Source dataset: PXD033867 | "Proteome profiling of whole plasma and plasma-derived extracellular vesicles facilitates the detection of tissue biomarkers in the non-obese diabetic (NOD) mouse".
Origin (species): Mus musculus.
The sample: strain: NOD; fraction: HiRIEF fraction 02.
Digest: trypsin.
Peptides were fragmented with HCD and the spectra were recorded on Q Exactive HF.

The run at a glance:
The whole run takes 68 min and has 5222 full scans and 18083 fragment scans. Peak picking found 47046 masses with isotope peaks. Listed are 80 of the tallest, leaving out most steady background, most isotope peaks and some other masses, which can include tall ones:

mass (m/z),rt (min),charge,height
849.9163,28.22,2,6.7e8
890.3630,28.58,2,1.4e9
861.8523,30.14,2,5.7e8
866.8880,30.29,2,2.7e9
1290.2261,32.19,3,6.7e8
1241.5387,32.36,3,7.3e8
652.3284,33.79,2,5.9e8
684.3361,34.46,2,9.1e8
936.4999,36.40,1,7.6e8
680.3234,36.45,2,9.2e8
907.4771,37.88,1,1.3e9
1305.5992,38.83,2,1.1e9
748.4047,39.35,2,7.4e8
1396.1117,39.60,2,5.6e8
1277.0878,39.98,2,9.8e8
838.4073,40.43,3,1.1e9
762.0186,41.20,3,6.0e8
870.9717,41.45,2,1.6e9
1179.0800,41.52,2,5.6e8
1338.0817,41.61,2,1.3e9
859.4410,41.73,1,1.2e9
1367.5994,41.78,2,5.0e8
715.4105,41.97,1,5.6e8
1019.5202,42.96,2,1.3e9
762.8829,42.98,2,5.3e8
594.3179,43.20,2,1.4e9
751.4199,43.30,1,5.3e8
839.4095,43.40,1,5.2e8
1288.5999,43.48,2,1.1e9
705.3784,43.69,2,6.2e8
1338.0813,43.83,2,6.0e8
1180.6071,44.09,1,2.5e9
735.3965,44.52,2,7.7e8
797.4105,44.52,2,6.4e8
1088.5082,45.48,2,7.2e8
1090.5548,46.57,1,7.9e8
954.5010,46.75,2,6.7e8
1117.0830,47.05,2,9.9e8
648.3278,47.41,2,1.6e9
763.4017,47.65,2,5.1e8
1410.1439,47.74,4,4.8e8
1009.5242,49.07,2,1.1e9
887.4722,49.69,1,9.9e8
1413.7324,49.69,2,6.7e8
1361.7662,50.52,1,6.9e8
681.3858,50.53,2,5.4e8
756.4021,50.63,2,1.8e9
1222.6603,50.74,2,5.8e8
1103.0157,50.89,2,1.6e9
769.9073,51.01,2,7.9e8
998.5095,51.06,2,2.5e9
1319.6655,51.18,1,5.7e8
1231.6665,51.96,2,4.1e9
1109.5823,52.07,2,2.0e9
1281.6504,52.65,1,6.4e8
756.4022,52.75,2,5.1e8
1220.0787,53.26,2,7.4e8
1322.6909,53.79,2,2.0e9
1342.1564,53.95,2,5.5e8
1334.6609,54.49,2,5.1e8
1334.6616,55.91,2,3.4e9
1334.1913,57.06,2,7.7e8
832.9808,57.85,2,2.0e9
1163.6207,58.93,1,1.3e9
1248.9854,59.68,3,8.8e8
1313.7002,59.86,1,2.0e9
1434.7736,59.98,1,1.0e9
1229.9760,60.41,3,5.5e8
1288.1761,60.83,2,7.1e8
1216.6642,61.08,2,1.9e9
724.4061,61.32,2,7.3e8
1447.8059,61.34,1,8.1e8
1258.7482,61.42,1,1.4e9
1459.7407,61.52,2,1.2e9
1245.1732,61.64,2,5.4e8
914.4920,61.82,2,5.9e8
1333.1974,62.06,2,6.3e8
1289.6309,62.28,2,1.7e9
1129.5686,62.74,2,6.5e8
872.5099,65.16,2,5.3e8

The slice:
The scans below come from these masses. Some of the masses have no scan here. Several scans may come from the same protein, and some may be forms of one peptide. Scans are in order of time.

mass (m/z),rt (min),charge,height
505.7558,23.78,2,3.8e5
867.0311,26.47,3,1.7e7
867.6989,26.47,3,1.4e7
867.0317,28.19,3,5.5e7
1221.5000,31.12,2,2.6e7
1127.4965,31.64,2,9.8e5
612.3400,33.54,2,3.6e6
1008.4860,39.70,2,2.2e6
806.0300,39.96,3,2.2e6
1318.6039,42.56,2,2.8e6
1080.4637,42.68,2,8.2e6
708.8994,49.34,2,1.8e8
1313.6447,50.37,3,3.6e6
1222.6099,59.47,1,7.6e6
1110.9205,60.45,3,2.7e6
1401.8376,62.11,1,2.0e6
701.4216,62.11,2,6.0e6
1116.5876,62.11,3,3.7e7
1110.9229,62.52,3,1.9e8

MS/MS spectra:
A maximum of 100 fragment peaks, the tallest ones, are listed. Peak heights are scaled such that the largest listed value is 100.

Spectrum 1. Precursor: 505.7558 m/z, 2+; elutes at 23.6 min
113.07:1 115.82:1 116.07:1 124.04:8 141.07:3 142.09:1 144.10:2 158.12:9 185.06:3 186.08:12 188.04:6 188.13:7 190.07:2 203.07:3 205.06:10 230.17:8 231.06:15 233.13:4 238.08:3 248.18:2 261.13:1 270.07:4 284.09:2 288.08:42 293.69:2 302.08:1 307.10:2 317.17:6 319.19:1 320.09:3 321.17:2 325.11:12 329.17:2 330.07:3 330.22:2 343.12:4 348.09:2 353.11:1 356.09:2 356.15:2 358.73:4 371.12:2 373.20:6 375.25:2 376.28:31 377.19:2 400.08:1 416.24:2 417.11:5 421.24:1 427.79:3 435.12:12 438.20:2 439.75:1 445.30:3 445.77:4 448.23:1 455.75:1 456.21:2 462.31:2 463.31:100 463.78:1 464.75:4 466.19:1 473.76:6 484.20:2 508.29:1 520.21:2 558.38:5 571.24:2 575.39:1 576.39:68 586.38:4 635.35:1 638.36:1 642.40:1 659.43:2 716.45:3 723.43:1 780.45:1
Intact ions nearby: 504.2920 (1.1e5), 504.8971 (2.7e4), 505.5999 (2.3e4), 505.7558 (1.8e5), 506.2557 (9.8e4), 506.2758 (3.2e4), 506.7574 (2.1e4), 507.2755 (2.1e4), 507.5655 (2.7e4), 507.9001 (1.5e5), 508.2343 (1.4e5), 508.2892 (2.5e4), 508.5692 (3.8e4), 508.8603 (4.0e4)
Proposed peptides:
1) DDGM(+15.99)LSK(+229.16) (0.98)
From: Complement C3 (C3, P01027)
Fragment annotation: 463.31 y2, 576.39 y3, 288.08 b3, 376.28 y1, 231.06 b2, 435.12 b4, 205.06 GM(+15.99) internal, 230.17 tag ion, 473.76 precursor-CH4SO(2+), 558.38 y3-H2O, 417.11 b4-H2O, 233.13 M(+15.99)L-CO internal, 270.07 b3-H2O, 203.07 a2, 445.30 y2-H2O, 716.45 y5-CH4SO, 320.09 DGM(+15.99) internal, 659.43 y4-CH4SO, 571.24 b6-CH4SO, 371.12 b4-CH4SO, 484.20 b5-CH4SO, 261.13 M(+15.99)L internal, 780.45 y5, 723.43 y4

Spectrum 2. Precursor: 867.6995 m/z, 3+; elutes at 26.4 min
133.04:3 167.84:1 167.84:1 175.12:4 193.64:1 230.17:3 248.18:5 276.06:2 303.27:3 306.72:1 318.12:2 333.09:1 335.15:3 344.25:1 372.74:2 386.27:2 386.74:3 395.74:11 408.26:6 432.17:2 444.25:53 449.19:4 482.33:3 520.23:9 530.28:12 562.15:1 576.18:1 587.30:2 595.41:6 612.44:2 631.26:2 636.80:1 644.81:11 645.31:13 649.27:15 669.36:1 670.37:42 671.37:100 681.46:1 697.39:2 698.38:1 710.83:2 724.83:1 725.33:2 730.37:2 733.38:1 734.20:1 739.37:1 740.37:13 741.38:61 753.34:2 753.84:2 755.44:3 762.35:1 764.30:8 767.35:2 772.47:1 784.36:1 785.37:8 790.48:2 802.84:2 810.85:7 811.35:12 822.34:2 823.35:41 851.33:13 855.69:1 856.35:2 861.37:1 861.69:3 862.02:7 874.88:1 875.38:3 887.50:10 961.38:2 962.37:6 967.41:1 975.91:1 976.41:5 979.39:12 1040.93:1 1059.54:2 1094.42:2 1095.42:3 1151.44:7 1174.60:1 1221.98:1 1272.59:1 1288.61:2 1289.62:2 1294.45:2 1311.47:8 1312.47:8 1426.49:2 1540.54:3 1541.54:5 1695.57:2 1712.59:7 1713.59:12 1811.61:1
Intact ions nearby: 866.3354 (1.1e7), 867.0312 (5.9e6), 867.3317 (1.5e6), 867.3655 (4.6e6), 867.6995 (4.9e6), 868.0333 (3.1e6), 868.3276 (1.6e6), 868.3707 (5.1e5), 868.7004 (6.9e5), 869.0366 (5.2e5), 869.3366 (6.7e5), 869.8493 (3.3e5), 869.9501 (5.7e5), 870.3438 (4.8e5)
Proposed peptides:
1) (+229.16)-RLLC(+57.02)N(+0.98)GDNDC(+57.02)GDQSDEANC(+57.02)R picked at isotope +2 (0.90)
From: Complement component C8 beta chain (C8b, Q8BH35)
Fragment annotation: 444.25 b5(2+), 649.27 y5, 851.33 y7, 645.31 b9(2+) M+1, 1713.59 y15 M+1, 530.28 b7(2+), 979.39 y8, 811.35 b12(2+) M+1, 644.81 b9(2+), 887.50 b5, 520.23 y4, 1312.47 y11 M+1, 764.30 y6, 1311.47 y11, 810.85 b12(2+), 1151.44 y10, 1712.59 y15, 595.41 b3-NH3, 962.37 y8-NH3, 976.41 b15(2+) M+1, 1541.54 y13 M+1, 175.12 y1, 449.19 y3, 386.74 b4(2+), 230.17 tag ion, 482.33 b2-NH3, 133.04 immonium C(cam), 335.15 y2, 755.44 b4-NH3, 1540.54 y13, 1095.42 y9 M+1, 875.38 b13(2+) M+1, 1059.54 b7, 612.44 b3, 1289.62 b9 M+1, 961.38 y8-H2O, 631.26 y5-H2O, 386.27 b1, 1094.42 y9, 432.17 y3-NH3, 753.84 b11(2+) M+1, 318.12 y2-NH3, 1695.57 y15-NH3, 1288.61 b9, 587.30 b8(2+), 1426.49 y12, 1294.45 y11-NH3, 753.34 b11(2+), 725.33 b10(2+) M+1, 193.64 b1(2+), 975.91 b15(2+), 724.83 b10(2+), 333.09 C(+57.02)N(+0.98)G internal, 306.72 b3(2+), 967.41 b15-NH3(2+), 772.47 b4, 874.88 b13(2+)

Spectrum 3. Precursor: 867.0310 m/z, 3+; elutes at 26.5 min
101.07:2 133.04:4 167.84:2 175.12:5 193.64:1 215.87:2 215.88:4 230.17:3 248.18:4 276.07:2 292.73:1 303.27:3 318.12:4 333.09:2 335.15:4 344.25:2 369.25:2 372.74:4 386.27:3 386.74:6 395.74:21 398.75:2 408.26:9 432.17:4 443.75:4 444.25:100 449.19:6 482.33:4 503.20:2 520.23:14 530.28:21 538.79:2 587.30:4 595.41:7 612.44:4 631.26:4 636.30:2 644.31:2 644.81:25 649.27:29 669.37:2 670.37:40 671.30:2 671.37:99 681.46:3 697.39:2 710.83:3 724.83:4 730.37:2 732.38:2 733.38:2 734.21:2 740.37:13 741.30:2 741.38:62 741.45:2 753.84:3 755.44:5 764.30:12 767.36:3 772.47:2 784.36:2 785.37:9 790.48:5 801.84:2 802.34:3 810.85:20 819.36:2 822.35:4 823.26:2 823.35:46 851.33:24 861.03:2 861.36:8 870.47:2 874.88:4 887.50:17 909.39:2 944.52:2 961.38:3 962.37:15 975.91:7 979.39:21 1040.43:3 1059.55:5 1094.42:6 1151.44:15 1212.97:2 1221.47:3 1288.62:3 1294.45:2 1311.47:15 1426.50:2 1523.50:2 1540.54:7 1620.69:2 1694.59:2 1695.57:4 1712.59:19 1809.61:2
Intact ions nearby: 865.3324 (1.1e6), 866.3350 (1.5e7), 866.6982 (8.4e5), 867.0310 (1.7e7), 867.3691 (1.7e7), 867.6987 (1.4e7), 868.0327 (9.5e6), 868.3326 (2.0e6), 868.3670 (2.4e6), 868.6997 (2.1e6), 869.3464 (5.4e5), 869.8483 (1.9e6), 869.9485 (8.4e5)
Proposed peptides:
1) (+229.16)-RLLC(+57.02)N(+0.98)GDNDC(+57.02)GDQSDEANC(+57.02)R (0.99)
From: Complement component C8 beta chain (C8b, Q8BH35)
Fragment annotation: 444.25 b5(2+), 649.27 y5, 644.81 b9(2+), 851.33 y7, 979.39 y8, 530.28 b7(2+), 810.85 b12(2+), 1712.59 y15, 887.50 b5, 1151.44 y10, 1311.47 y11, 962.37 y8-NH3, 520.23 y4, 764.30 y6, 861.36 precursor-NH3(3+), 595.41 b3-NH3, 1540.54 y13, 975.91 b15(2+), 449.19 y3, 386.74 b4(2+), 1094.42 y9, 175.12 y1, 1059.55 b7, 755.44 b4-NH3, 587.30 b8(2+), 724.83 b10(2+), 318.12 y2-NH3, 133.04 immonium C(cam), 482.33 b2-NH3, 874.88 b13(2+), 631.26 y5-H2O, 335.15 y2, 1695.57 y15-NH3, 612.44 b3, 432.17 y3-NH3, 1288.62 b9, 961.38 y8-H2O, 230.17 tag ion, 386.27 b1, 802.34 b12-NH3(2+), 1040.43 b16(2+), 1294.45 y11-NH3, 333.09 C(+57.02)N(+0.98)G internal, 636.30 b9-NH3(2+), 101.07 immonium Q, 861.03 precursor-H2O(3+), 772.47 b4, 801.84 b12-H2O(2+), 870.47 b5-NH3, 276.07 C(+57.02)N(+0.98) internal, 1523.50 y13-NH3, 909.39 b14-H2O(2+), 944.52 b6, 1426.50 y12, 1809.61 y16-H2O, 1620.69 b12, 503.20 y4-NH3, 193.64 b1(2+)

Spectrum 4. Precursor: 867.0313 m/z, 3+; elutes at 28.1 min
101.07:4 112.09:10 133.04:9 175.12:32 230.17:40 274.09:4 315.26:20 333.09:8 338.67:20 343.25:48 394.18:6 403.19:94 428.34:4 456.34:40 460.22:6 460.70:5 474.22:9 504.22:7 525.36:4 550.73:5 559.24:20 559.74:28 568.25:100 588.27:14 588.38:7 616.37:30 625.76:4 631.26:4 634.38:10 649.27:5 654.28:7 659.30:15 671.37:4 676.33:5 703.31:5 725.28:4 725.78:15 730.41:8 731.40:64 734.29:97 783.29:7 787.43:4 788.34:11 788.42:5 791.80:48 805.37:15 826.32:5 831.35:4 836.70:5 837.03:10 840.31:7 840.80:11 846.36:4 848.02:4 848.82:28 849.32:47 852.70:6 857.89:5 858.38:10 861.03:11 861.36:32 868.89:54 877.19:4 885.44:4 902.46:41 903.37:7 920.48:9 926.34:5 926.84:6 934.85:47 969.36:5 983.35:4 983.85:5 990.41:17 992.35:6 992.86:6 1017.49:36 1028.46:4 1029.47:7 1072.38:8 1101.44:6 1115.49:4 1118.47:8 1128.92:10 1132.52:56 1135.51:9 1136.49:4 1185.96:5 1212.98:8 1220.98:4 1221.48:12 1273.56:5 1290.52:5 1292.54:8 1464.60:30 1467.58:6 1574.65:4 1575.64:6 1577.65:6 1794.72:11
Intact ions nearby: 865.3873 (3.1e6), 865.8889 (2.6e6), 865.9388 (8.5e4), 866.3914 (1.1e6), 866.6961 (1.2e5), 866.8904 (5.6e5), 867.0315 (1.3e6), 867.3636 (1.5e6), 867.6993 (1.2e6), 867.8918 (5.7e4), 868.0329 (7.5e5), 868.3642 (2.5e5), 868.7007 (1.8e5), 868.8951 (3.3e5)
Proposed peptides:
1) (+229.16)-LLC(+57.02)NGDN(+0.98)DC(+57.02)GDQSDEANC(+57.02)RR (0.65)
2) (+229.16)-LLC(+57.02)N(+0.98)GDNDC(+57.02)GDQSDEANC(+57.02)RR (0.30)
The doubt is over which residue is modified.
From: Complement component C8 beta chain (C8b, Q8BH35)
Fragment annotation for the leading candidate: 568.25 y9(2+), 734.29 y12(2+), 403.19 y6(2+), 1132.52 b8, 343.25 b1, 791.80 y13(2+), 849.32 y14(2+), 902.46 b6, 230.17 tag ion, 456.34 b2, 1017.49 b7, 861.36 precursor-NH3(3+), 175.12 y1, 1464.60 b11, 616.37 b3, 559.74 y9-NH3(2+), 338.67 y5(2+), 559.24 y9-H2O(2+), 315.26 a1, 990.41 y8-NH3, 805.37 y6, 659.30 y5-NH3, 725.78 y12-NH3(2+), 588.27 y4-NH3, 1794.72 b14, 861.03 precursor-H2O(3+), 788.34 y6-NH3, 840.80 y14-NH3(2+), 1128.92 y19(2+), 112.09 immonium R-NH3, 133.04 immonium C(cam), 474.22 y3-NH3, 333.09 DC(+57.02)G internal, 1072.38 y18(2+), 730.41 b4, 1212.98 b19(2+), 1118.47 y9-NH3, 1292.54 b9, 783.29 y13-NH3(2+), 504.22 y8(2+), 840.31 y14-H2O(2+), 588.38 a3, 903.37 y7-NH3, 654.28 y11(2+), 926.84 y16-NH3(2+), 1575.64 b12-H2O M+1, 1467.58 y12, 394.18 y6-H2O(2+), 1290.52 y11-NH3, 983.85 y17-NH3(2+), 676.33 y5, 460.70 y7(2+), 926.34 y16-H2O(2+), 101.07 immonium Q, 1115.49 b8-NH3, 725.28 y12-H2O(2+), 428.34 a2, 1574.65 b12-H2O, 625.76 y10(2+), 787.43 b5, 983.35 y17-H2O(2+)

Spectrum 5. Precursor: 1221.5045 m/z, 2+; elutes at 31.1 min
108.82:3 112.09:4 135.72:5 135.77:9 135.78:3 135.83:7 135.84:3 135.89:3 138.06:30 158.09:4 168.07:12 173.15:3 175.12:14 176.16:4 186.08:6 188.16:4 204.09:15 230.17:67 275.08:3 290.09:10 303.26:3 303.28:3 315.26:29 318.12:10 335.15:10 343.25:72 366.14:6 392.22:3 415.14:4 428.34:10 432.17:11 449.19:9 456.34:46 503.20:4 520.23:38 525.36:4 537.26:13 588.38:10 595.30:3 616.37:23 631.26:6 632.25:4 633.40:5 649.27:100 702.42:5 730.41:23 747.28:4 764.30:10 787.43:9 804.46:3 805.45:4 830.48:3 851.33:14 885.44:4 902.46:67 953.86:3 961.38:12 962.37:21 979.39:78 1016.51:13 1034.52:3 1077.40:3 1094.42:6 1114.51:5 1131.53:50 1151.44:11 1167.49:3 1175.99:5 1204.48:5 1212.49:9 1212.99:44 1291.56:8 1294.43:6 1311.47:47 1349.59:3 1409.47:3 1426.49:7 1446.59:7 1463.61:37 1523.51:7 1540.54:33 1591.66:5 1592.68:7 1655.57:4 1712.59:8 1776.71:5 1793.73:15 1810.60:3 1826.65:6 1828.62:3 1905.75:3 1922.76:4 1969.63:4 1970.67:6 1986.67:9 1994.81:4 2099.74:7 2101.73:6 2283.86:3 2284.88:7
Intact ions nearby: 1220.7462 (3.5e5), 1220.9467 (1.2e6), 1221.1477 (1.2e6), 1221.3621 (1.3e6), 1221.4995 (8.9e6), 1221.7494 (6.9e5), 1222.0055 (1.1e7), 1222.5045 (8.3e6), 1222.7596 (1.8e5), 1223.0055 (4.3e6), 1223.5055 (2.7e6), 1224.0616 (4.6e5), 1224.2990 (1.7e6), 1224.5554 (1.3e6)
Against scan 3, the neutral mass is about 157.08 Da lighter. Recurring here: scan 3's y7, y8, y9, y10, y11, y12, y13 and y15. Shifted by that mass: that scan's b5 to 730.41 (b4 here), b6 to 787.43 (b5 here), b7 to 902.46 (b6 here), b9 to 1131.53 (b8 here), b12 to 1463.61 (b11 here).
Proposed peptides:
1) (+229.16)-LLC(+57.02)NGDNDC(+57.02)GDQSDEANC(+57.02)R (0.99)
From: Complement component C8 beta chain (C8b, Q8BH35)
Fragment annotation: 649.27 y5, 979.39 y8, 343.25 b1, 230.17 tag ion, 902.46 b6, 1131.53 b8, 1311.47 y11, 456.34 b2, 1212.99 precursor-NH3(2+), 520.23 y4, 1463.61 b11, 1540.54 y13, 315.26 a1, 616.37 b3, 730.41 b4, 962.37 y8-NH3, 1793.73 b14, 851.33 y7, 175.12 y1, 1016.51 b7, 961.38 y8-H2O, 1151.44 y10, 432.17 y3-NH3, 335.15 y2, 588.38 a3, 428.34 a2, 764.30 y6, 318.12 y2-NH3, 449.19 y3, 787.43 b5, 1986.67 y17, 1212.49 precursor-H2O(2+), 1712.59 y15, 1291.56 b9, 2099.74 y18, 1446.59 b11-NH3, 1523.51 y13-NH3, 1592.68 b12 M+1, 1426.49 y12, 1094.42 y9, 631.26 y5-H2O, 702.42 a4, 1591.66 b12, 1114.51 b8-NH3, 1776.71 b14-NH3, 158.09 y1-NH3, 1922.76 b15, 632.25 y5-NH3, 112.09 immonium R-NH3, 503.20 y4-NH3, 1969.63 y17-NH3, 747.28 y6-NH3, 885.44 b6-NH3, 1655.57 y14, 1077.40 y9-NH3, 275.08 C(+57.02)N internal, 1409.47 y12-NH3, 1905.75 b15-NH3

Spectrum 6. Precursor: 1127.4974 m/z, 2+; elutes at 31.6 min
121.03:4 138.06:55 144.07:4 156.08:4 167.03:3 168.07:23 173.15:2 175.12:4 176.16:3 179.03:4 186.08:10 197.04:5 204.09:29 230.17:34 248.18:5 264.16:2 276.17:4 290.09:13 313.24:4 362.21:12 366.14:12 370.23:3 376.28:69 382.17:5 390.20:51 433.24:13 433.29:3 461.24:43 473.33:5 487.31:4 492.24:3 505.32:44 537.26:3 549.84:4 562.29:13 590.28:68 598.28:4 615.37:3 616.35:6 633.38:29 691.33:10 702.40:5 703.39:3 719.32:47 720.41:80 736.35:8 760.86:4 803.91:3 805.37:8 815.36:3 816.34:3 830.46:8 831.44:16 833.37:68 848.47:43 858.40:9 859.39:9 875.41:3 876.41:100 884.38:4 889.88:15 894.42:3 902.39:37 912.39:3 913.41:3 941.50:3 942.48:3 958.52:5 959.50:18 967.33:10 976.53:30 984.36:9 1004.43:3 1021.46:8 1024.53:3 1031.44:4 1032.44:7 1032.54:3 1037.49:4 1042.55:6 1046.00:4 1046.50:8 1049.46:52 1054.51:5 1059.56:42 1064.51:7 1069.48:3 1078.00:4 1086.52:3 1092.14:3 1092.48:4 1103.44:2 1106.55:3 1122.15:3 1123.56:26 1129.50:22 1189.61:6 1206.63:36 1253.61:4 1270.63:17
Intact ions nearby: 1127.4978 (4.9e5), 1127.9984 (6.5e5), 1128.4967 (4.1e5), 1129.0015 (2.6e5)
Proposed peptides:
1) (+229.16)-C(+57.02)AEENC(+47.98)FM(+15.99)QQSQEK(+229.16) (0.90)
From: Complement C3 (C3, P01027)
Fragment annotation: 720.41 y4, 376.28 y1, 833.37 b5, 590.28 b3, 390.20 b1, 719.32 b4, 505.32 y2, 848.47 y5, 461.24 b2, 1059.56 y7-CH4SO, 1206.63 y8-CH4SO, 230.17 tag ion, 976.53 y6, 633.38 y3, 1123.56 y7, 959.50 y6-NH3, 1270.63 y8, 831.44 y5-NH3, 433.24 a2, 562.29 y7(2+), 362.21 a1, 691.33 a4, 967.33 b6-NH3, 984.36 b6, 830.46 y5-H2O, 805.37 a5, 616.35 y3-NH3, 702.40 y4-H2O, 958.52 y6-H2O, 1253.61 y8-NH3, 487.31 y2-H2O, 615.37 y3-H2O, 703.39 y4-NH3, 815.36 b5-H2O, 816.34 b5-NH3

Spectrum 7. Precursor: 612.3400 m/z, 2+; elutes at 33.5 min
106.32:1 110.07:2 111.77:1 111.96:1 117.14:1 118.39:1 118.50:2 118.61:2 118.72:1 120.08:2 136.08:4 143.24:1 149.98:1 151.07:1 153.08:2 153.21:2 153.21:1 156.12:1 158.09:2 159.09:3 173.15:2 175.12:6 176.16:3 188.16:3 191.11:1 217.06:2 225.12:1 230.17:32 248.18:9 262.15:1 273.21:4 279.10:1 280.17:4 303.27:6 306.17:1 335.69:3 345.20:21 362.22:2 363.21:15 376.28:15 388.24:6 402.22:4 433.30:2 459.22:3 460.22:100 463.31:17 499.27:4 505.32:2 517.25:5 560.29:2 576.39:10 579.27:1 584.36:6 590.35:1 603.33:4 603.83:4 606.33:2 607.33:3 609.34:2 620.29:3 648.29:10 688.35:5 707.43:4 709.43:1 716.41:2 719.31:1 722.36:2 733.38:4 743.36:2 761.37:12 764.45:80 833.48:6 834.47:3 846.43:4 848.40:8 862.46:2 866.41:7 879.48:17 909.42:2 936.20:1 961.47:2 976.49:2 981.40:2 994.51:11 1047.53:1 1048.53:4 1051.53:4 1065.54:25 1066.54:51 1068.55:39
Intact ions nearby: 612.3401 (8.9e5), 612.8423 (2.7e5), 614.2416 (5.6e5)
Relative to scan 1, this peptide measures about 213.17 Da heavier. Recurring here: that scan's y1, y2 and y3. Shifted by that mass: scan 1's b4 to 648.29.
Proposed peptides:
1) (+229.16)-DDGMLSK(+229.16) (0.99)
From: Complement C3 (C3, P01027)
Fragment annotation: 460.22 b2, 764.45 y5, 230.17 tag ion, 345.20 b1, 463.31 y2, 879.48 y6, 376.28 y1, 761.37 b5, 576.39 y3, 648.29 b4, 848.40 b6, 517.25 b3, 733.38 a5, 603.83 precursor-H2O(2+) M+1, 603.33 precursor-H2O(2+), 707.43 y4, 620.29 a4, 862.46 y6-NH3, 743.36 b5-H2O

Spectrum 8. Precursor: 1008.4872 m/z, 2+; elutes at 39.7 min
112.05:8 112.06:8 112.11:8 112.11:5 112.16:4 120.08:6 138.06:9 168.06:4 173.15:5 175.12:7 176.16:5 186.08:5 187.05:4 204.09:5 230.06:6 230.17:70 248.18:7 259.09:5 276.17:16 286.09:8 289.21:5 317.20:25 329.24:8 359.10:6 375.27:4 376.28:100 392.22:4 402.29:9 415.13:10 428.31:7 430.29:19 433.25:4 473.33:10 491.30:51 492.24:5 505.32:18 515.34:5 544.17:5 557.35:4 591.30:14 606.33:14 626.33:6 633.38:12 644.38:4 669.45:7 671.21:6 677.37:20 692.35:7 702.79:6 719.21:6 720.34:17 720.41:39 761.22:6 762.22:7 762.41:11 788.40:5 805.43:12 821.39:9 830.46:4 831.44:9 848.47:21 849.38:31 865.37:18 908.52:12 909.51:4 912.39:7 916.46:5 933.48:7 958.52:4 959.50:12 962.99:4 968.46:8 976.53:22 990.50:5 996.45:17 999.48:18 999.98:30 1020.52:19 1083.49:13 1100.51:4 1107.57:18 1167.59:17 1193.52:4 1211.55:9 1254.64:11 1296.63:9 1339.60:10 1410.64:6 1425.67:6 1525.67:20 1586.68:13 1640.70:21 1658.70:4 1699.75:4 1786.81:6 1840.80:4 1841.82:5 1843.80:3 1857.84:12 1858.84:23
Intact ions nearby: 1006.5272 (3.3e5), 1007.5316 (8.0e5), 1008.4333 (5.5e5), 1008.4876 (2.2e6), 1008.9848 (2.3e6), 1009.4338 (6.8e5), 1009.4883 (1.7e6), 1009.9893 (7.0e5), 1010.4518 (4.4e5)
Relative to scan 6, this peptide measures about 238.02 Da lighter. The peaks in common include scan 6's y1, y2, y3, y4, y5 and y6.
Proposed peptides:
1) (+229.16)-EENC(+57.02)FMQQSQEK(+229.16) (0.99)
From: Complement C3 (C3, P01027)
Fragment annotation: 376.28 y1, 230.17 tag ion, 720.41 y4, 999.98 precursor-H2O(2+) M+1, 976.53 y6, 1640.70 b11, 848.47 y5, 505.32 y2, 1107.57 y7, 999.48 precursor-H2O(2+), 633.38 y3, 959.50 y6-NH3, 1254.64 y8, 831.44 y5-NH3, 120.08 immonium F, 830.46 y5-H2O, 958.52 y6-H2O

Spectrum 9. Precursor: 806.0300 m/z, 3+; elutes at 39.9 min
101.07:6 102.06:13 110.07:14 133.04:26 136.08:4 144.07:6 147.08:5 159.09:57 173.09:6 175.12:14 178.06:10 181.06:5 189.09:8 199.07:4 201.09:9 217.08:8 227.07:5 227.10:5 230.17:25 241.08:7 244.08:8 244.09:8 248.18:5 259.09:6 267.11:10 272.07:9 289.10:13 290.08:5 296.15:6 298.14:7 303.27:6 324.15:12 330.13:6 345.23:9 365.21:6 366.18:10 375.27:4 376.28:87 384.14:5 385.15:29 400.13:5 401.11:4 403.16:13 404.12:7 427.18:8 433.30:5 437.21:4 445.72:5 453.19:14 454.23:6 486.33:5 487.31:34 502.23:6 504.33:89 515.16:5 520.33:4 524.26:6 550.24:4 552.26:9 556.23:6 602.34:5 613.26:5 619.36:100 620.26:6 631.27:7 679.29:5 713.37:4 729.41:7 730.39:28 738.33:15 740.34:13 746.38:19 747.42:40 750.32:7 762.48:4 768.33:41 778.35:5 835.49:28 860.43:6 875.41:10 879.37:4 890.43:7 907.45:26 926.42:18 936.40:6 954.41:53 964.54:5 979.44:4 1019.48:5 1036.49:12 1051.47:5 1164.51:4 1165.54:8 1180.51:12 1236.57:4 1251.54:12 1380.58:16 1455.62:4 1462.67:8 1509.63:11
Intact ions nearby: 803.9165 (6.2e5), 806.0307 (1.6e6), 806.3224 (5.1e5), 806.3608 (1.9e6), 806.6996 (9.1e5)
Proposed peptides:
1) DTWVEHWPEAEEC(+57.02)QDQK(+229.16) (0.99)
From: Complement C3 (C3, P01027)
Fragment annotation: 619.36 y3, 504.33 y2, 376.28 y1, 159.09 immonium W, 954.41 b7, 768.33 b6, 747.42 y4, 487.31 y2-NH3, 385.15 b3-H2O, 730.39 y4-NH3, 133.04 immonium C(cam), 907.45 y5, 230.17 tag ion, 926.42 a7, 1380.58 b11, 453.19 EHW internal, 110.07 immonium H, 403.16 b3, 740.34 a6, 102.06 immonium E, 289.10 C(+57.02)Q internal, 1251.54 b10, 1036.49 y6, 324.15 HW internal, 1180.51 b9, 1509.63 b12, 267.11 EH internal, 366.18 VEH internal, 272.07 EC(+57.02)-H2O internal, 552.26 WVEH internal, 201.09 EA internal, 427.18 PEAE internal, 217.08 b2, 1165.54 y7, 244.09 QD internal, 189.09 a2, 1462.67 y10, 729.41 y4-H2O, 890.43 y5-NH3, 298.14 PEA internal, 750.32 b6-H2O, 404.12 C(+57.02)QD internal, 241.08 EE-H2O internal, 631.27 b5, 502.23 b4, 296.15 HW-CO internal, 454.23 y5(2+), 936.40 b7-H2O, 330.13 EAE internal, 259.09 EE internal, 556.23 PEAEE internal, 365.21 y4-H2O(2+), 101.07 immonium Q, 173.09 EA-CO internal, 602.34 y3-NH3, 445.72 y5-NH3(2+), 227.10 PE internal, 486.33 y2-H2O, 613.26 b5-H2O, 1051.47 b8, 290.08 EC(+57.02) internal, 550.24 EHWP internal, 1236.57 y8, 199.07 b2-H2O

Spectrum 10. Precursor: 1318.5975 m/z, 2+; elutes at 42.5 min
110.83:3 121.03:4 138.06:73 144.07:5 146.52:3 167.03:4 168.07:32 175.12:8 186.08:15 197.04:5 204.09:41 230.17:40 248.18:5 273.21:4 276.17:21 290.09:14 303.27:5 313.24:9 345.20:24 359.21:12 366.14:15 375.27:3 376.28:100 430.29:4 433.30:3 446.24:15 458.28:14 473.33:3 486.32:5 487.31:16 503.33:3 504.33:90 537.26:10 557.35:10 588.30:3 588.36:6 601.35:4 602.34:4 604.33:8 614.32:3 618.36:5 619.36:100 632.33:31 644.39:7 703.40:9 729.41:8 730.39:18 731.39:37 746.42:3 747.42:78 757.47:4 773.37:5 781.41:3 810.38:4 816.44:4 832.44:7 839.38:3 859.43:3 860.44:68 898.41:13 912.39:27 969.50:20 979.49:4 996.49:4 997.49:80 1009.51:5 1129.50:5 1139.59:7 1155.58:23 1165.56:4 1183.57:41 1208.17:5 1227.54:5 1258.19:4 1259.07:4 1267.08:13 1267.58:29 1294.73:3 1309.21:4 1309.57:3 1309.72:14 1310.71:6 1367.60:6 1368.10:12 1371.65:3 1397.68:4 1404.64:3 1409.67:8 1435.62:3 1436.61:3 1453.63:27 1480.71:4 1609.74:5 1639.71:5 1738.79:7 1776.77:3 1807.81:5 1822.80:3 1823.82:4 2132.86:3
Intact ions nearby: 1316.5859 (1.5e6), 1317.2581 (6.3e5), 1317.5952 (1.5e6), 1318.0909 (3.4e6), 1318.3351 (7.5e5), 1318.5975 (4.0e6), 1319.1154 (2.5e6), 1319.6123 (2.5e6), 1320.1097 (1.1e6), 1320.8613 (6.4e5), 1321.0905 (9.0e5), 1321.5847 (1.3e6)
Against scan 9, the neutral mass is about 220.11 Da heavier. The peaks in common include that scan's y1, y2, y3 and y4.
Proposed peptides:
1) (+229.16)-DTWVEHWPEAEEC(+47.98)QDQK(+229.16) (0.90)
From: Complement C3 (C3, P01027)
Fragment annotation: 619.36 y3, 376.28 y1, 504.33 y2, 997.49 b6, 747.42 y4, 860.44 b5, 1183.57 b7, 230.17 tag ion, 731.39 b4, 632.33 b3, 1453.63 y10, 345.20 b1, 1155.58 a7, 969.50 a6, 730.39 y4-NH3, 487.31 y2-NH3, 446.24 b2, 898.41 y5, 703.40 a4, 604.33 a3, 1409.67 b9, 729.41 y4-H2O, 1738.79 b12, 832.44 a5, 1227.54 y8, 486.32 y2-H2O, 1609.74 b11, 1639.71 y11, 602.34 y3-NH3, 979.49 b6-H2O, 1480.71 b10, 601.35 y3-H2O, 1165.56 b7-H2O, 2132.86 b15, 1436.61 y10-NH3, 1435.62 y10-H2O, 1776.77 y12, 614.32 b3-H2O

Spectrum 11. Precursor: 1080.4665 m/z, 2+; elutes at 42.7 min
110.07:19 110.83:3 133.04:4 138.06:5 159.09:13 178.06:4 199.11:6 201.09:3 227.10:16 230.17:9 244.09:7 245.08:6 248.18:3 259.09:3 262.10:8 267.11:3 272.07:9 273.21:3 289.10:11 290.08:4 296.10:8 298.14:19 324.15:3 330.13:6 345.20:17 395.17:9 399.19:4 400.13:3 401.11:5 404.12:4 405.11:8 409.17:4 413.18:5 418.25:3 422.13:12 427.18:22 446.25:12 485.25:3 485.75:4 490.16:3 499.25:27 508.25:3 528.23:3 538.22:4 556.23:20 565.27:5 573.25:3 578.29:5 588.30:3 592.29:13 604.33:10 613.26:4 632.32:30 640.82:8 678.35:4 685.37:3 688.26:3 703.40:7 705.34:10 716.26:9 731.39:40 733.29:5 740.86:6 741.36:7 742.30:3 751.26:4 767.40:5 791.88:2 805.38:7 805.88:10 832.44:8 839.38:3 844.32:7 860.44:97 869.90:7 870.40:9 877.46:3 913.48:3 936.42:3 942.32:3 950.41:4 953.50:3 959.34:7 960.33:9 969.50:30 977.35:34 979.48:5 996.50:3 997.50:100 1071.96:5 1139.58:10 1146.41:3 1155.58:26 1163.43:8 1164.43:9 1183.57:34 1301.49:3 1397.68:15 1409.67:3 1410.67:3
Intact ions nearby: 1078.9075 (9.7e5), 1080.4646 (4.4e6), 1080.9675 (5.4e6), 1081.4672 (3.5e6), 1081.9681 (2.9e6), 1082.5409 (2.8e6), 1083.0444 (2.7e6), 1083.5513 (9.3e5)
Compared with scan 10, this peptide measures about 476.26 Da lighter. The peaks in common include that scan's b1, b2, b3, b4, b5, b6, b7 and b9. Shifted by that mass: that scan's y10 to 977.35 (y8 here), y11 to 1163.43 (y9 here).
Proposed peptides:
1) (+229.16)-DTWVEHWPEAEEC(+57.02)QD (0.99)
From: Complement C3 (C3, P01027)
Fragment annotation: 997.50 b6, 860.44 b5, 731.39 b4, 977.35 y8, 1183.57 b7, 632.32 b3, 969.50 a6, 1155.58 a7, 427.18 PEAE internal, 556.23 PEAEE internal, 298.14 PEA internal, 110.07 immonium H, 345.20 b1, 227.10 PE internal, 592.29 b7(2+), 159.09 immonium W, 422.13 y3, 446.25 b2, 289.10 C(+57.02)Q internal, 805.88 b11(2+) M+1, 705.34 b9(2+), 604.33 a3, 960.33 y8-NH3, 716.26 PEAEEC(+57.02) internal, 230.17 tag ion, 1164.43 y9 M+1, 272.07 EC(+57.02)-H2O internal, 870.40 b12(2+) M+1, 262.10 y2, 405.11 y3-NH3, 640.82 b8(2+), 832.44 a5, 1163.43 y9, 805.38 b11(2+), 703.40 a4, 959.34 y8-H2O, 244.09 y2-H2O, 741.36 b10(2+) M+1, 869.90 b12(2+), 245.08 y2-NH3, 199.11 PE-CO internal, 330.13 EAE internal, 740.86 b10(2+), 979.48 b6-H2O, 413.18 WPE internal, 1071.96 precursor-NH3(2+), 404.12 y3-H2O, 290.08 EC(+57.02) internal, 133.04 immonium C(cam), 751.26 y6, 1410.67 b9 M+1, 1409.67 b9, 201.09 EA internal, 490.16 AEEC(+57.02) internal, 259.09 EE internal, 418.25 a2, 1146.41 y9-NH3, 324.15 HW internal, 267.11 EH internal

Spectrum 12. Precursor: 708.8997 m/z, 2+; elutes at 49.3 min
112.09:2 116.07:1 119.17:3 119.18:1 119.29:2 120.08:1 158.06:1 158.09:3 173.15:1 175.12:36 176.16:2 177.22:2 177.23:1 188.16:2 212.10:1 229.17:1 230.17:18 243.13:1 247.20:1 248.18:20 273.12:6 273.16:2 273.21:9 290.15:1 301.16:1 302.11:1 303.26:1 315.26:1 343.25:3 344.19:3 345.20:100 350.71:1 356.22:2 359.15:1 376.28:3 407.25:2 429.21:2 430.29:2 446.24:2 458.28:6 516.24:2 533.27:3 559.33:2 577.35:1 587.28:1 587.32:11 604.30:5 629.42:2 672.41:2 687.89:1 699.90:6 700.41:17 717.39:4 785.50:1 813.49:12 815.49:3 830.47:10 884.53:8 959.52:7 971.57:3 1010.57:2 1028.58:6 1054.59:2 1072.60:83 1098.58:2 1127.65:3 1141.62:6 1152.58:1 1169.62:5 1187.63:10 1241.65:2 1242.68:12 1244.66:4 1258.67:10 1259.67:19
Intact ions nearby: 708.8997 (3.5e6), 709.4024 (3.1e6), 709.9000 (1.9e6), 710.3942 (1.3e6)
Proposed peptides:
1) (+229.16)-DLELLASGVDR (0.99)
From: Complement C3 (C3, P01027)
Fragment annotation: 345.20 b1, 1072.60 y10, 175.12 y1, 230.17 tag ion, 700.41 b4, 1242.68 b10, 813.49 b5, 587.32 b3, 830.47 y8, 884.53 b6, 959.52 y9, 273.12 y2-NH3, 1028.58 b8, 699.90 precursor-H2O(2+), 458.28 b2, 604.30 y6, 717.39 y7, 158.09 y1-NH3, 971.57 b7, 533.27 y5, 1127.65 b9, 112.09 immonium R-NH3, 1054.59 y10-H2O, 672.41 a4, 446.24 y4, 516.24 y5-NH3, 1010.57 b8-H2O, 356.22 LEL internal, 429.21 y4-NH3, 559.33 a3, 430.29 a2, 785.50 a5, 290.15 y2, 243.13 LE internal, 359.15 SGVD internal, 587.28 y6-NH3

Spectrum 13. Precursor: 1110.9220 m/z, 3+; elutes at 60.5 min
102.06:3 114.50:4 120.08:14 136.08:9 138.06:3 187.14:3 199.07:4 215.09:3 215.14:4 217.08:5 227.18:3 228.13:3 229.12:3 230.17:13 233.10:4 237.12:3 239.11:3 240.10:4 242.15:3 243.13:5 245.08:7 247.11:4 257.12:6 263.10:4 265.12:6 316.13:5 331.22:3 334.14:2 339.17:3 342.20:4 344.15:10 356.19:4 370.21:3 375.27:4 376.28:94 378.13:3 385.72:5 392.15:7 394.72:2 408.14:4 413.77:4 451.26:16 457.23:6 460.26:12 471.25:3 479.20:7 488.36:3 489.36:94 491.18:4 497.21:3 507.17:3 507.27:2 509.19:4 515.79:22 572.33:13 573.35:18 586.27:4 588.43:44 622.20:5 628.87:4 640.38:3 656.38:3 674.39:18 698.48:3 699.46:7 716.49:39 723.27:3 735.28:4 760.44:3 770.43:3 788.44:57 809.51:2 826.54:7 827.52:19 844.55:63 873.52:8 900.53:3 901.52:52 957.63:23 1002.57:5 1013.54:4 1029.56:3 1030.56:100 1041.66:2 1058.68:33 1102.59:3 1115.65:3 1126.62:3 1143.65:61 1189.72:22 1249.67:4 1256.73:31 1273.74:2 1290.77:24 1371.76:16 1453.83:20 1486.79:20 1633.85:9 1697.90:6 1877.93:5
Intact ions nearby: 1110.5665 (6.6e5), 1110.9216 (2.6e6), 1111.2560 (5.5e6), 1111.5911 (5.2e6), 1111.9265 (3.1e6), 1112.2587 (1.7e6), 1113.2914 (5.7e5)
Proposed peptides:
1) (+229.16)-TELTNIELLDDFDEYTMTIQQVIK(+229.16) (0.99)
From: Complement C3 (C3, P01027)
Fragment annotation: 1030.56 b7, 376.28 y1, 489.36 y2, 844.55 y5, 1143.65 b8, 788.44 b5, 901.52 b6, 588.43 y3, 716.49 y4, 1058.68 y7, 1256.73 b9, 1290.77 y9, 957.63 y6, 1189.72 y8, 1486.79 b11, 1453.83 y10, 827.52 y5-NH3, 674.39 b4, 573.35 b3, 1371.76 b10, 120.08 immonium F, 230.17 tag ion, 460.26 b2, 344.15 LDD internal, 136.08 immonium Y, 1633.85 b12, 873.52 a6, 392.15 FDE internal, 699.46 y4-NH3, 245.08 DE internal, 1697.90 y12, 457.23 LLDD internal, 265.12 YT internal, 257.12 QQ internal, 217.08 DE-CO internal, 316.13 TMT-H2O internal, 1002.57 a7, 243.13 EL internal, 1877.93 b14, 233.10 TM internal, 356.19 QQV internal, 215.14 LT internal, 408.14 DEY internal, 509.19 DEYT internal, 1013.54 b7-NH3, 263.10 DF internal, 342.20 LLD internal, 247.11 YT-H2O internal, 227.18 LL internal, 698.48 y4-H2O, 1115.65 a8, 378.13 DDF internal, 187.14 LT-CO internal, 770.43 b5-H2O, 242.15 IQ internal, 102.06 immonium E, 215.09 TM-H2O internal, 471.25 ELLD internal, 331.22 b1, 237.12 YT-CO internal, 1126.62 b8-NH3, 228.13 NI internal, 229.12 LD internal, 497.21 YTMT internal, 760.44 a5, 507.17 DFDE internal, 656.38 b4-H2O, 370.21 IQQ internal, 1273.74 y9-NH3, 334.14 TMT internal, 1041.66 y7-NH3

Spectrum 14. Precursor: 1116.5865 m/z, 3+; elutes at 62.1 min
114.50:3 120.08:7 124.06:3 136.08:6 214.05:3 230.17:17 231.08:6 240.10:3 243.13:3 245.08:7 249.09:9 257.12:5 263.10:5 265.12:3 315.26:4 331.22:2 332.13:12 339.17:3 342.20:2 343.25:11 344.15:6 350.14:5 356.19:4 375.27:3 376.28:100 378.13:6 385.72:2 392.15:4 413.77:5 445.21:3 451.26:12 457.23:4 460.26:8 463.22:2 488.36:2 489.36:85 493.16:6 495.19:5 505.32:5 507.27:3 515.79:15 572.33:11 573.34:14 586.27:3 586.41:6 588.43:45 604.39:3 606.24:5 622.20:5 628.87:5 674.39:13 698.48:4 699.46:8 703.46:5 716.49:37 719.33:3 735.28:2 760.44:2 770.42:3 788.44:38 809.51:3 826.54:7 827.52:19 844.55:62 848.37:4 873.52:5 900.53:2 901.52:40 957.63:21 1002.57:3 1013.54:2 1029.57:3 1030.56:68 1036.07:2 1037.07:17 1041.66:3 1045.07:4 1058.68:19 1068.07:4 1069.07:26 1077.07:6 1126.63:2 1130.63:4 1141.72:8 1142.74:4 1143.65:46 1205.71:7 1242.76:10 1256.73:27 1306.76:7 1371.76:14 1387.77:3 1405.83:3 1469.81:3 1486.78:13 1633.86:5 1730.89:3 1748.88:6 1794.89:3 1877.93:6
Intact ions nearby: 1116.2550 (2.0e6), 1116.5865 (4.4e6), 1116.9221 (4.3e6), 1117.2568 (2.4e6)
Proposed peptides:
1) (+229.16)-TELTNIELLDDFDEYTM(+15.99)TIQQVIK(+229.16) picked at isotope +1 (0.99)
From: Complement C3 (C3, P01027)
Fragment annotation: 376.28 y1, 489.36 y2, 1030.56 b7, 844.55 y5, 1143.65 b8, 588.43 y3, 901.52 b6, 788.44 b5, 716.49 y4, 1256.73 b9, 957.63 y6, 827.52 y5-NH3, 1058.68 y7, 230.17 tag ion, 573.34 b3, 1371.76 b10, 674.39 b4, 1486.78 b11, 332.13 TM(+15.99)T-H2O internal, 1242.76 y9-CH4SO, 249.09 TM(+15.99) internal, 699.46 y4-NH3, 460.26 b2, 1141.72 y8-CH4SO, 1306.76 y9, 120.08 immonium F, 245.08 DE internal, 1205.71 y8, 493.16 DDFD internal, 1748.88 b13, 231.08 TM(+15.99)-H2O internal, 344.15 LDD internal, 1877.93 b14, 136.08 immonium Y, 378.13 DDF internal, 350.14 TM(+15.99)T internal, 263.10 DF internal, 873.52 a6, 1633.86 b12, 257.12 QQ internal, 457.23 LLDD internal, 698.48 y4-H2O, 392.15 FDE internal, 356.19 QQV internal, 1405.83 y10-CH4SO, 1469.81 y10, 243.13 EL internal, 1041.66 y7-NH3, 770.42 b5-H2O, 265.12 YT internal, 1002.57 a7, 1126.63 b8-NH3, 463.22 TM(+15.99)TI internal, 331.22 b1, 342.20 LLD internal, 760.44 a5, 1013.54 b7-NH3

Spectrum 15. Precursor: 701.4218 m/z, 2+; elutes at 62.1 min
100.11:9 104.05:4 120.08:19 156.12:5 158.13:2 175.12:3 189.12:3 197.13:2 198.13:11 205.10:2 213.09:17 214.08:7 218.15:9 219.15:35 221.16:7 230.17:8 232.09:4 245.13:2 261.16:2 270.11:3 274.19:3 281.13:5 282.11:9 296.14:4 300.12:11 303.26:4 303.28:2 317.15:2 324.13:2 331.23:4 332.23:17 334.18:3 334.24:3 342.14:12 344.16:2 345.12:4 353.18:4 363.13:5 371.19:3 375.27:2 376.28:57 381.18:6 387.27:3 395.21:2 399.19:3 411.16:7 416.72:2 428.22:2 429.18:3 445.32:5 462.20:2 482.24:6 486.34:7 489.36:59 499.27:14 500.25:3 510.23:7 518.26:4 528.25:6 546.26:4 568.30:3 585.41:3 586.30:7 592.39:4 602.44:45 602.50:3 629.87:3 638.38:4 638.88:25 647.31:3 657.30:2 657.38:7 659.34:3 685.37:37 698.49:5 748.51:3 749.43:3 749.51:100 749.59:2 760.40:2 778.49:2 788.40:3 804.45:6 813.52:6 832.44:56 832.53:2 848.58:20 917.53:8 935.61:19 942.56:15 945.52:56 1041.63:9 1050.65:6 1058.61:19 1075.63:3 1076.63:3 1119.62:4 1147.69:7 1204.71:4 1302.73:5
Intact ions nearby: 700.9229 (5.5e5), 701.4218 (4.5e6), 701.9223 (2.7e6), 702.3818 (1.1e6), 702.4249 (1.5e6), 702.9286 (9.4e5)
Proposed peptides:
1) (+229.16)-MVEDLVVLVR (0.90)
From: Complement component C8 beta chain (C8b, Q8BH35)
Fragment annotation: 942.56 y8, 1041.63 y9, 230.17 tag ion, 486.34 y4, 813.52 y7, 698.49 y6, 104.05 immonium M, 175.12 y1, 387.27 y3, 274.19 y2, 585.41 y5

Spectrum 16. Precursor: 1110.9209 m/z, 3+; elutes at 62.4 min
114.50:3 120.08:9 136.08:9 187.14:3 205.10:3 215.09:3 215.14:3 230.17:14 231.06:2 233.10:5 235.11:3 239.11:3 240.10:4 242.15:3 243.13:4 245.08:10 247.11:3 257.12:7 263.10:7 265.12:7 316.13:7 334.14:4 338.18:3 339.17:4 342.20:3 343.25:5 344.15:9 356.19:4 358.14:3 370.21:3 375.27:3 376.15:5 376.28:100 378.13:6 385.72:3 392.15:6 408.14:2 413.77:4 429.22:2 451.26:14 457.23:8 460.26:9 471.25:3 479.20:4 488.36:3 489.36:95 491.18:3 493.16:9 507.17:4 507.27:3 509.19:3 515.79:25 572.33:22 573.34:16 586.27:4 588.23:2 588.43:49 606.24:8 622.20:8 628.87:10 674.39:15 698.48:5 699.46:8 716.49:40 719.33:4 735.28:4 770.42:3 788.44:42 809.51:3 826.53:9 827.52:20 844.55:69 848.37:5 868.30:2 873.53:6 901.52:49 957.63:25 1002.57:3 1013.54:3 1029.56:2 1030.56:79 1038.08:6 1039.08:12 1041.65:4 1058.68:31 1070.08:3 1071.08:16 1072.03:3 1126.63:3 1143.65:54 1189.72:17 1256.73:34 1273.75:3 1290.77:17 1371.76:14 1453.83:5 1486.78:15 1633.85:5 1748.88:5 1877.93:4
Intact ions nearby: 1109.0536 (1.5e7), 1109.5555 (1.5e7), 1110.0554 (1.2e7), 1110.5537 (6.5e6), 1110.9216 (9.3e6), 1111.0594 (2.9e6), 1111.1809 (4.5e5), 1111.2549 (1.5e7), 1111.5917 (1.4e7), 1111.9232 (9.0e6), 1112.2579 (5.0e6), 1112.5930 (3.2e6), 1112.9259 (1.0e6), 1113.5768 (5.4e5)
Same precursor as scan 13, but 2 min later. Recurring here: that scan's y3, y4, y5, y6, y7, y8, y9 and y10.
Proposed peptides:
1) (+229.16)-TELTNIELLDDFDEYTMTIQQVIK(+229.16) (0.99)
From: Complement C3 (C3, P01027)
Fragment annotation: 376.28 y1, 489.36 y2, 1030.56 b7, 844.55 y5, 1143.65 b8, 588.43 y3, 901.52 b6, 788.44 b5, 716.49 y4, 1256.73 b9, 1058.68 y7, 957.63 y6, 827.52 y5-NH3, 1189.72 y8, 1290.77 y9, 573.34 b3, 674.39 b4, 1486.78 b11, 1371.76 b10, 230.17 tag ion, 245.08 DE internal, 460.26 b2, 120.08 immonium F, 344.15 LDD internal, 136.08 immonium Y, 493.16 DDFD internal, 699.46 y4-NH3, 457.23 LLDD internal, 257.12 QQ internal, 316.13 TMT-H2O internal, 263.10 DF internal, 265.12 YT internal, 392.15 FDE internal, 378.13 DDF internal, 873.53 a6, 1748.88 b13, 698.48 y4-H2O, 1633.85 b12, 1453.83 y10, 233.10 TM internal, 1877.93 b14, 356.19 QQV internal, 507.17 DFDE internal, 334.14 TMT internal, 243.13 EL internal, 1041.65 y7-NH3, 370.21 IQQ internal, 242.15 IQ internal, 247.11 YT-H2O internal, 1002.57 a7, 187.14 LT-CO internal, 215.14 LT internal, 1013.54 b7-NH3, 342.20 LLD internal, 215.09 TM-H2O internal, 509.19 DEYT internal, 770.42 b5-H2O, 235.11 DF-CO internal, 1126.63 b8-NH3, 1273.75 y9-NH3, 205.10 TM-CO internal, 231.06 DD internal, 408.14 DEY internal

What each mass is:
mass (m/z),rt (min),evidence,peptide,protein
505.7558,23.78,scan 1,DDGM(+15.99)LSK(+229.16),C3
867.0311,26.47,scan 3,(+229.16)-RLLC(+57.02)N(+0.98)GDNDC(+57.02)GDQSDEANC(+57.02)R,C8b
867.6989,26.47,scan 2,(+229.16)-RLLC(+57.02)N(+0.98)GDNDC(+57.02)GDQSDEANC(+57.02)R picked at isotope +2,C8b
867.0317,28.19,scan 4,(+229.16)-LLC(+57.02)NGDN(+0.98)DC(+57.02)GDQSDEANC(+57.02)RR (site uncertain),C8b
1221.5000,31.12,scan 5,(+229.16)-LLC(+57.02)NGDNDC(+57.02)GDQSDEANC(+57.02)R,C8b
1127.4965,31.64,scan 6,(+229.16)-C(+57.02)AEENC(+47.98)FM(+15.99)QQSQEK(+229.16),C3
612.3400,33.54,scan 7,(+229.16)-DDGMLSK(+229.16),C3
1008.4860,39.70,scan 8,(+229.16)-EENC(+57.02)FMQQSQEK(+229.16),C3
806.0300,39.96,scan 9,DTWVEHWPEAEEC(+57.02)QDQK(+229.16),C3
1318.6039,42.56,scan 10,(+229.16)-DTWVEHWPEAEEC(+47.98)QDQK(+229.16),C3
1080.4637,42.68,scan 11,(+229.16)-DTWVEHWPEAEEC(+57.02)QD,C3
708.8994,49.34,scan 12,(+229.16)-DLELLASGVDR,C3
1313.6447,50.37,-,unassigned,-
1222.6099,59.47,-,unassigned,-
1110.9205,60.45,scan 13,(+229.16)-TELTNIELLDDFDEYTMTIQQVIK(+229.16),C3
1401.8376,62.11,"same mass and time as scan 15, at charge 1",(+229.16)-MVEDLVVLVR,C8b
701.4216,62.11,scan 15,(+229.16)-MVEDLVVLVR,C8b
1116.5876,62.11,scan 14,(+229.16)-TELTNIELLDDFDEYTM(+15.99)TIQQVIK(+229.16) picked at isotope +1,C3
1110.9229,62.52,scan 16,(+229.16)-TELTNIELLDDFDEYTMTIQQVIK(+229.16),C3

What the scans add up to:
- Scans 1, 6, 7, 8, 9, 10, 11, 12, 13, 14 and 16: 7 peptides of Complement C3 (C3, P01027). These scans cover residues 1417-1427, 1498-1504, 1513-1526, 1547-1570 and 1625-1641 of its 1663 residues.
- Scans 2, 3, 4, 5 and 15: 4 peptides of Complement component C8 beta chain (C8b, Q8BH35). These scans cover residues 136-156 and 418-427 of its 589 residues.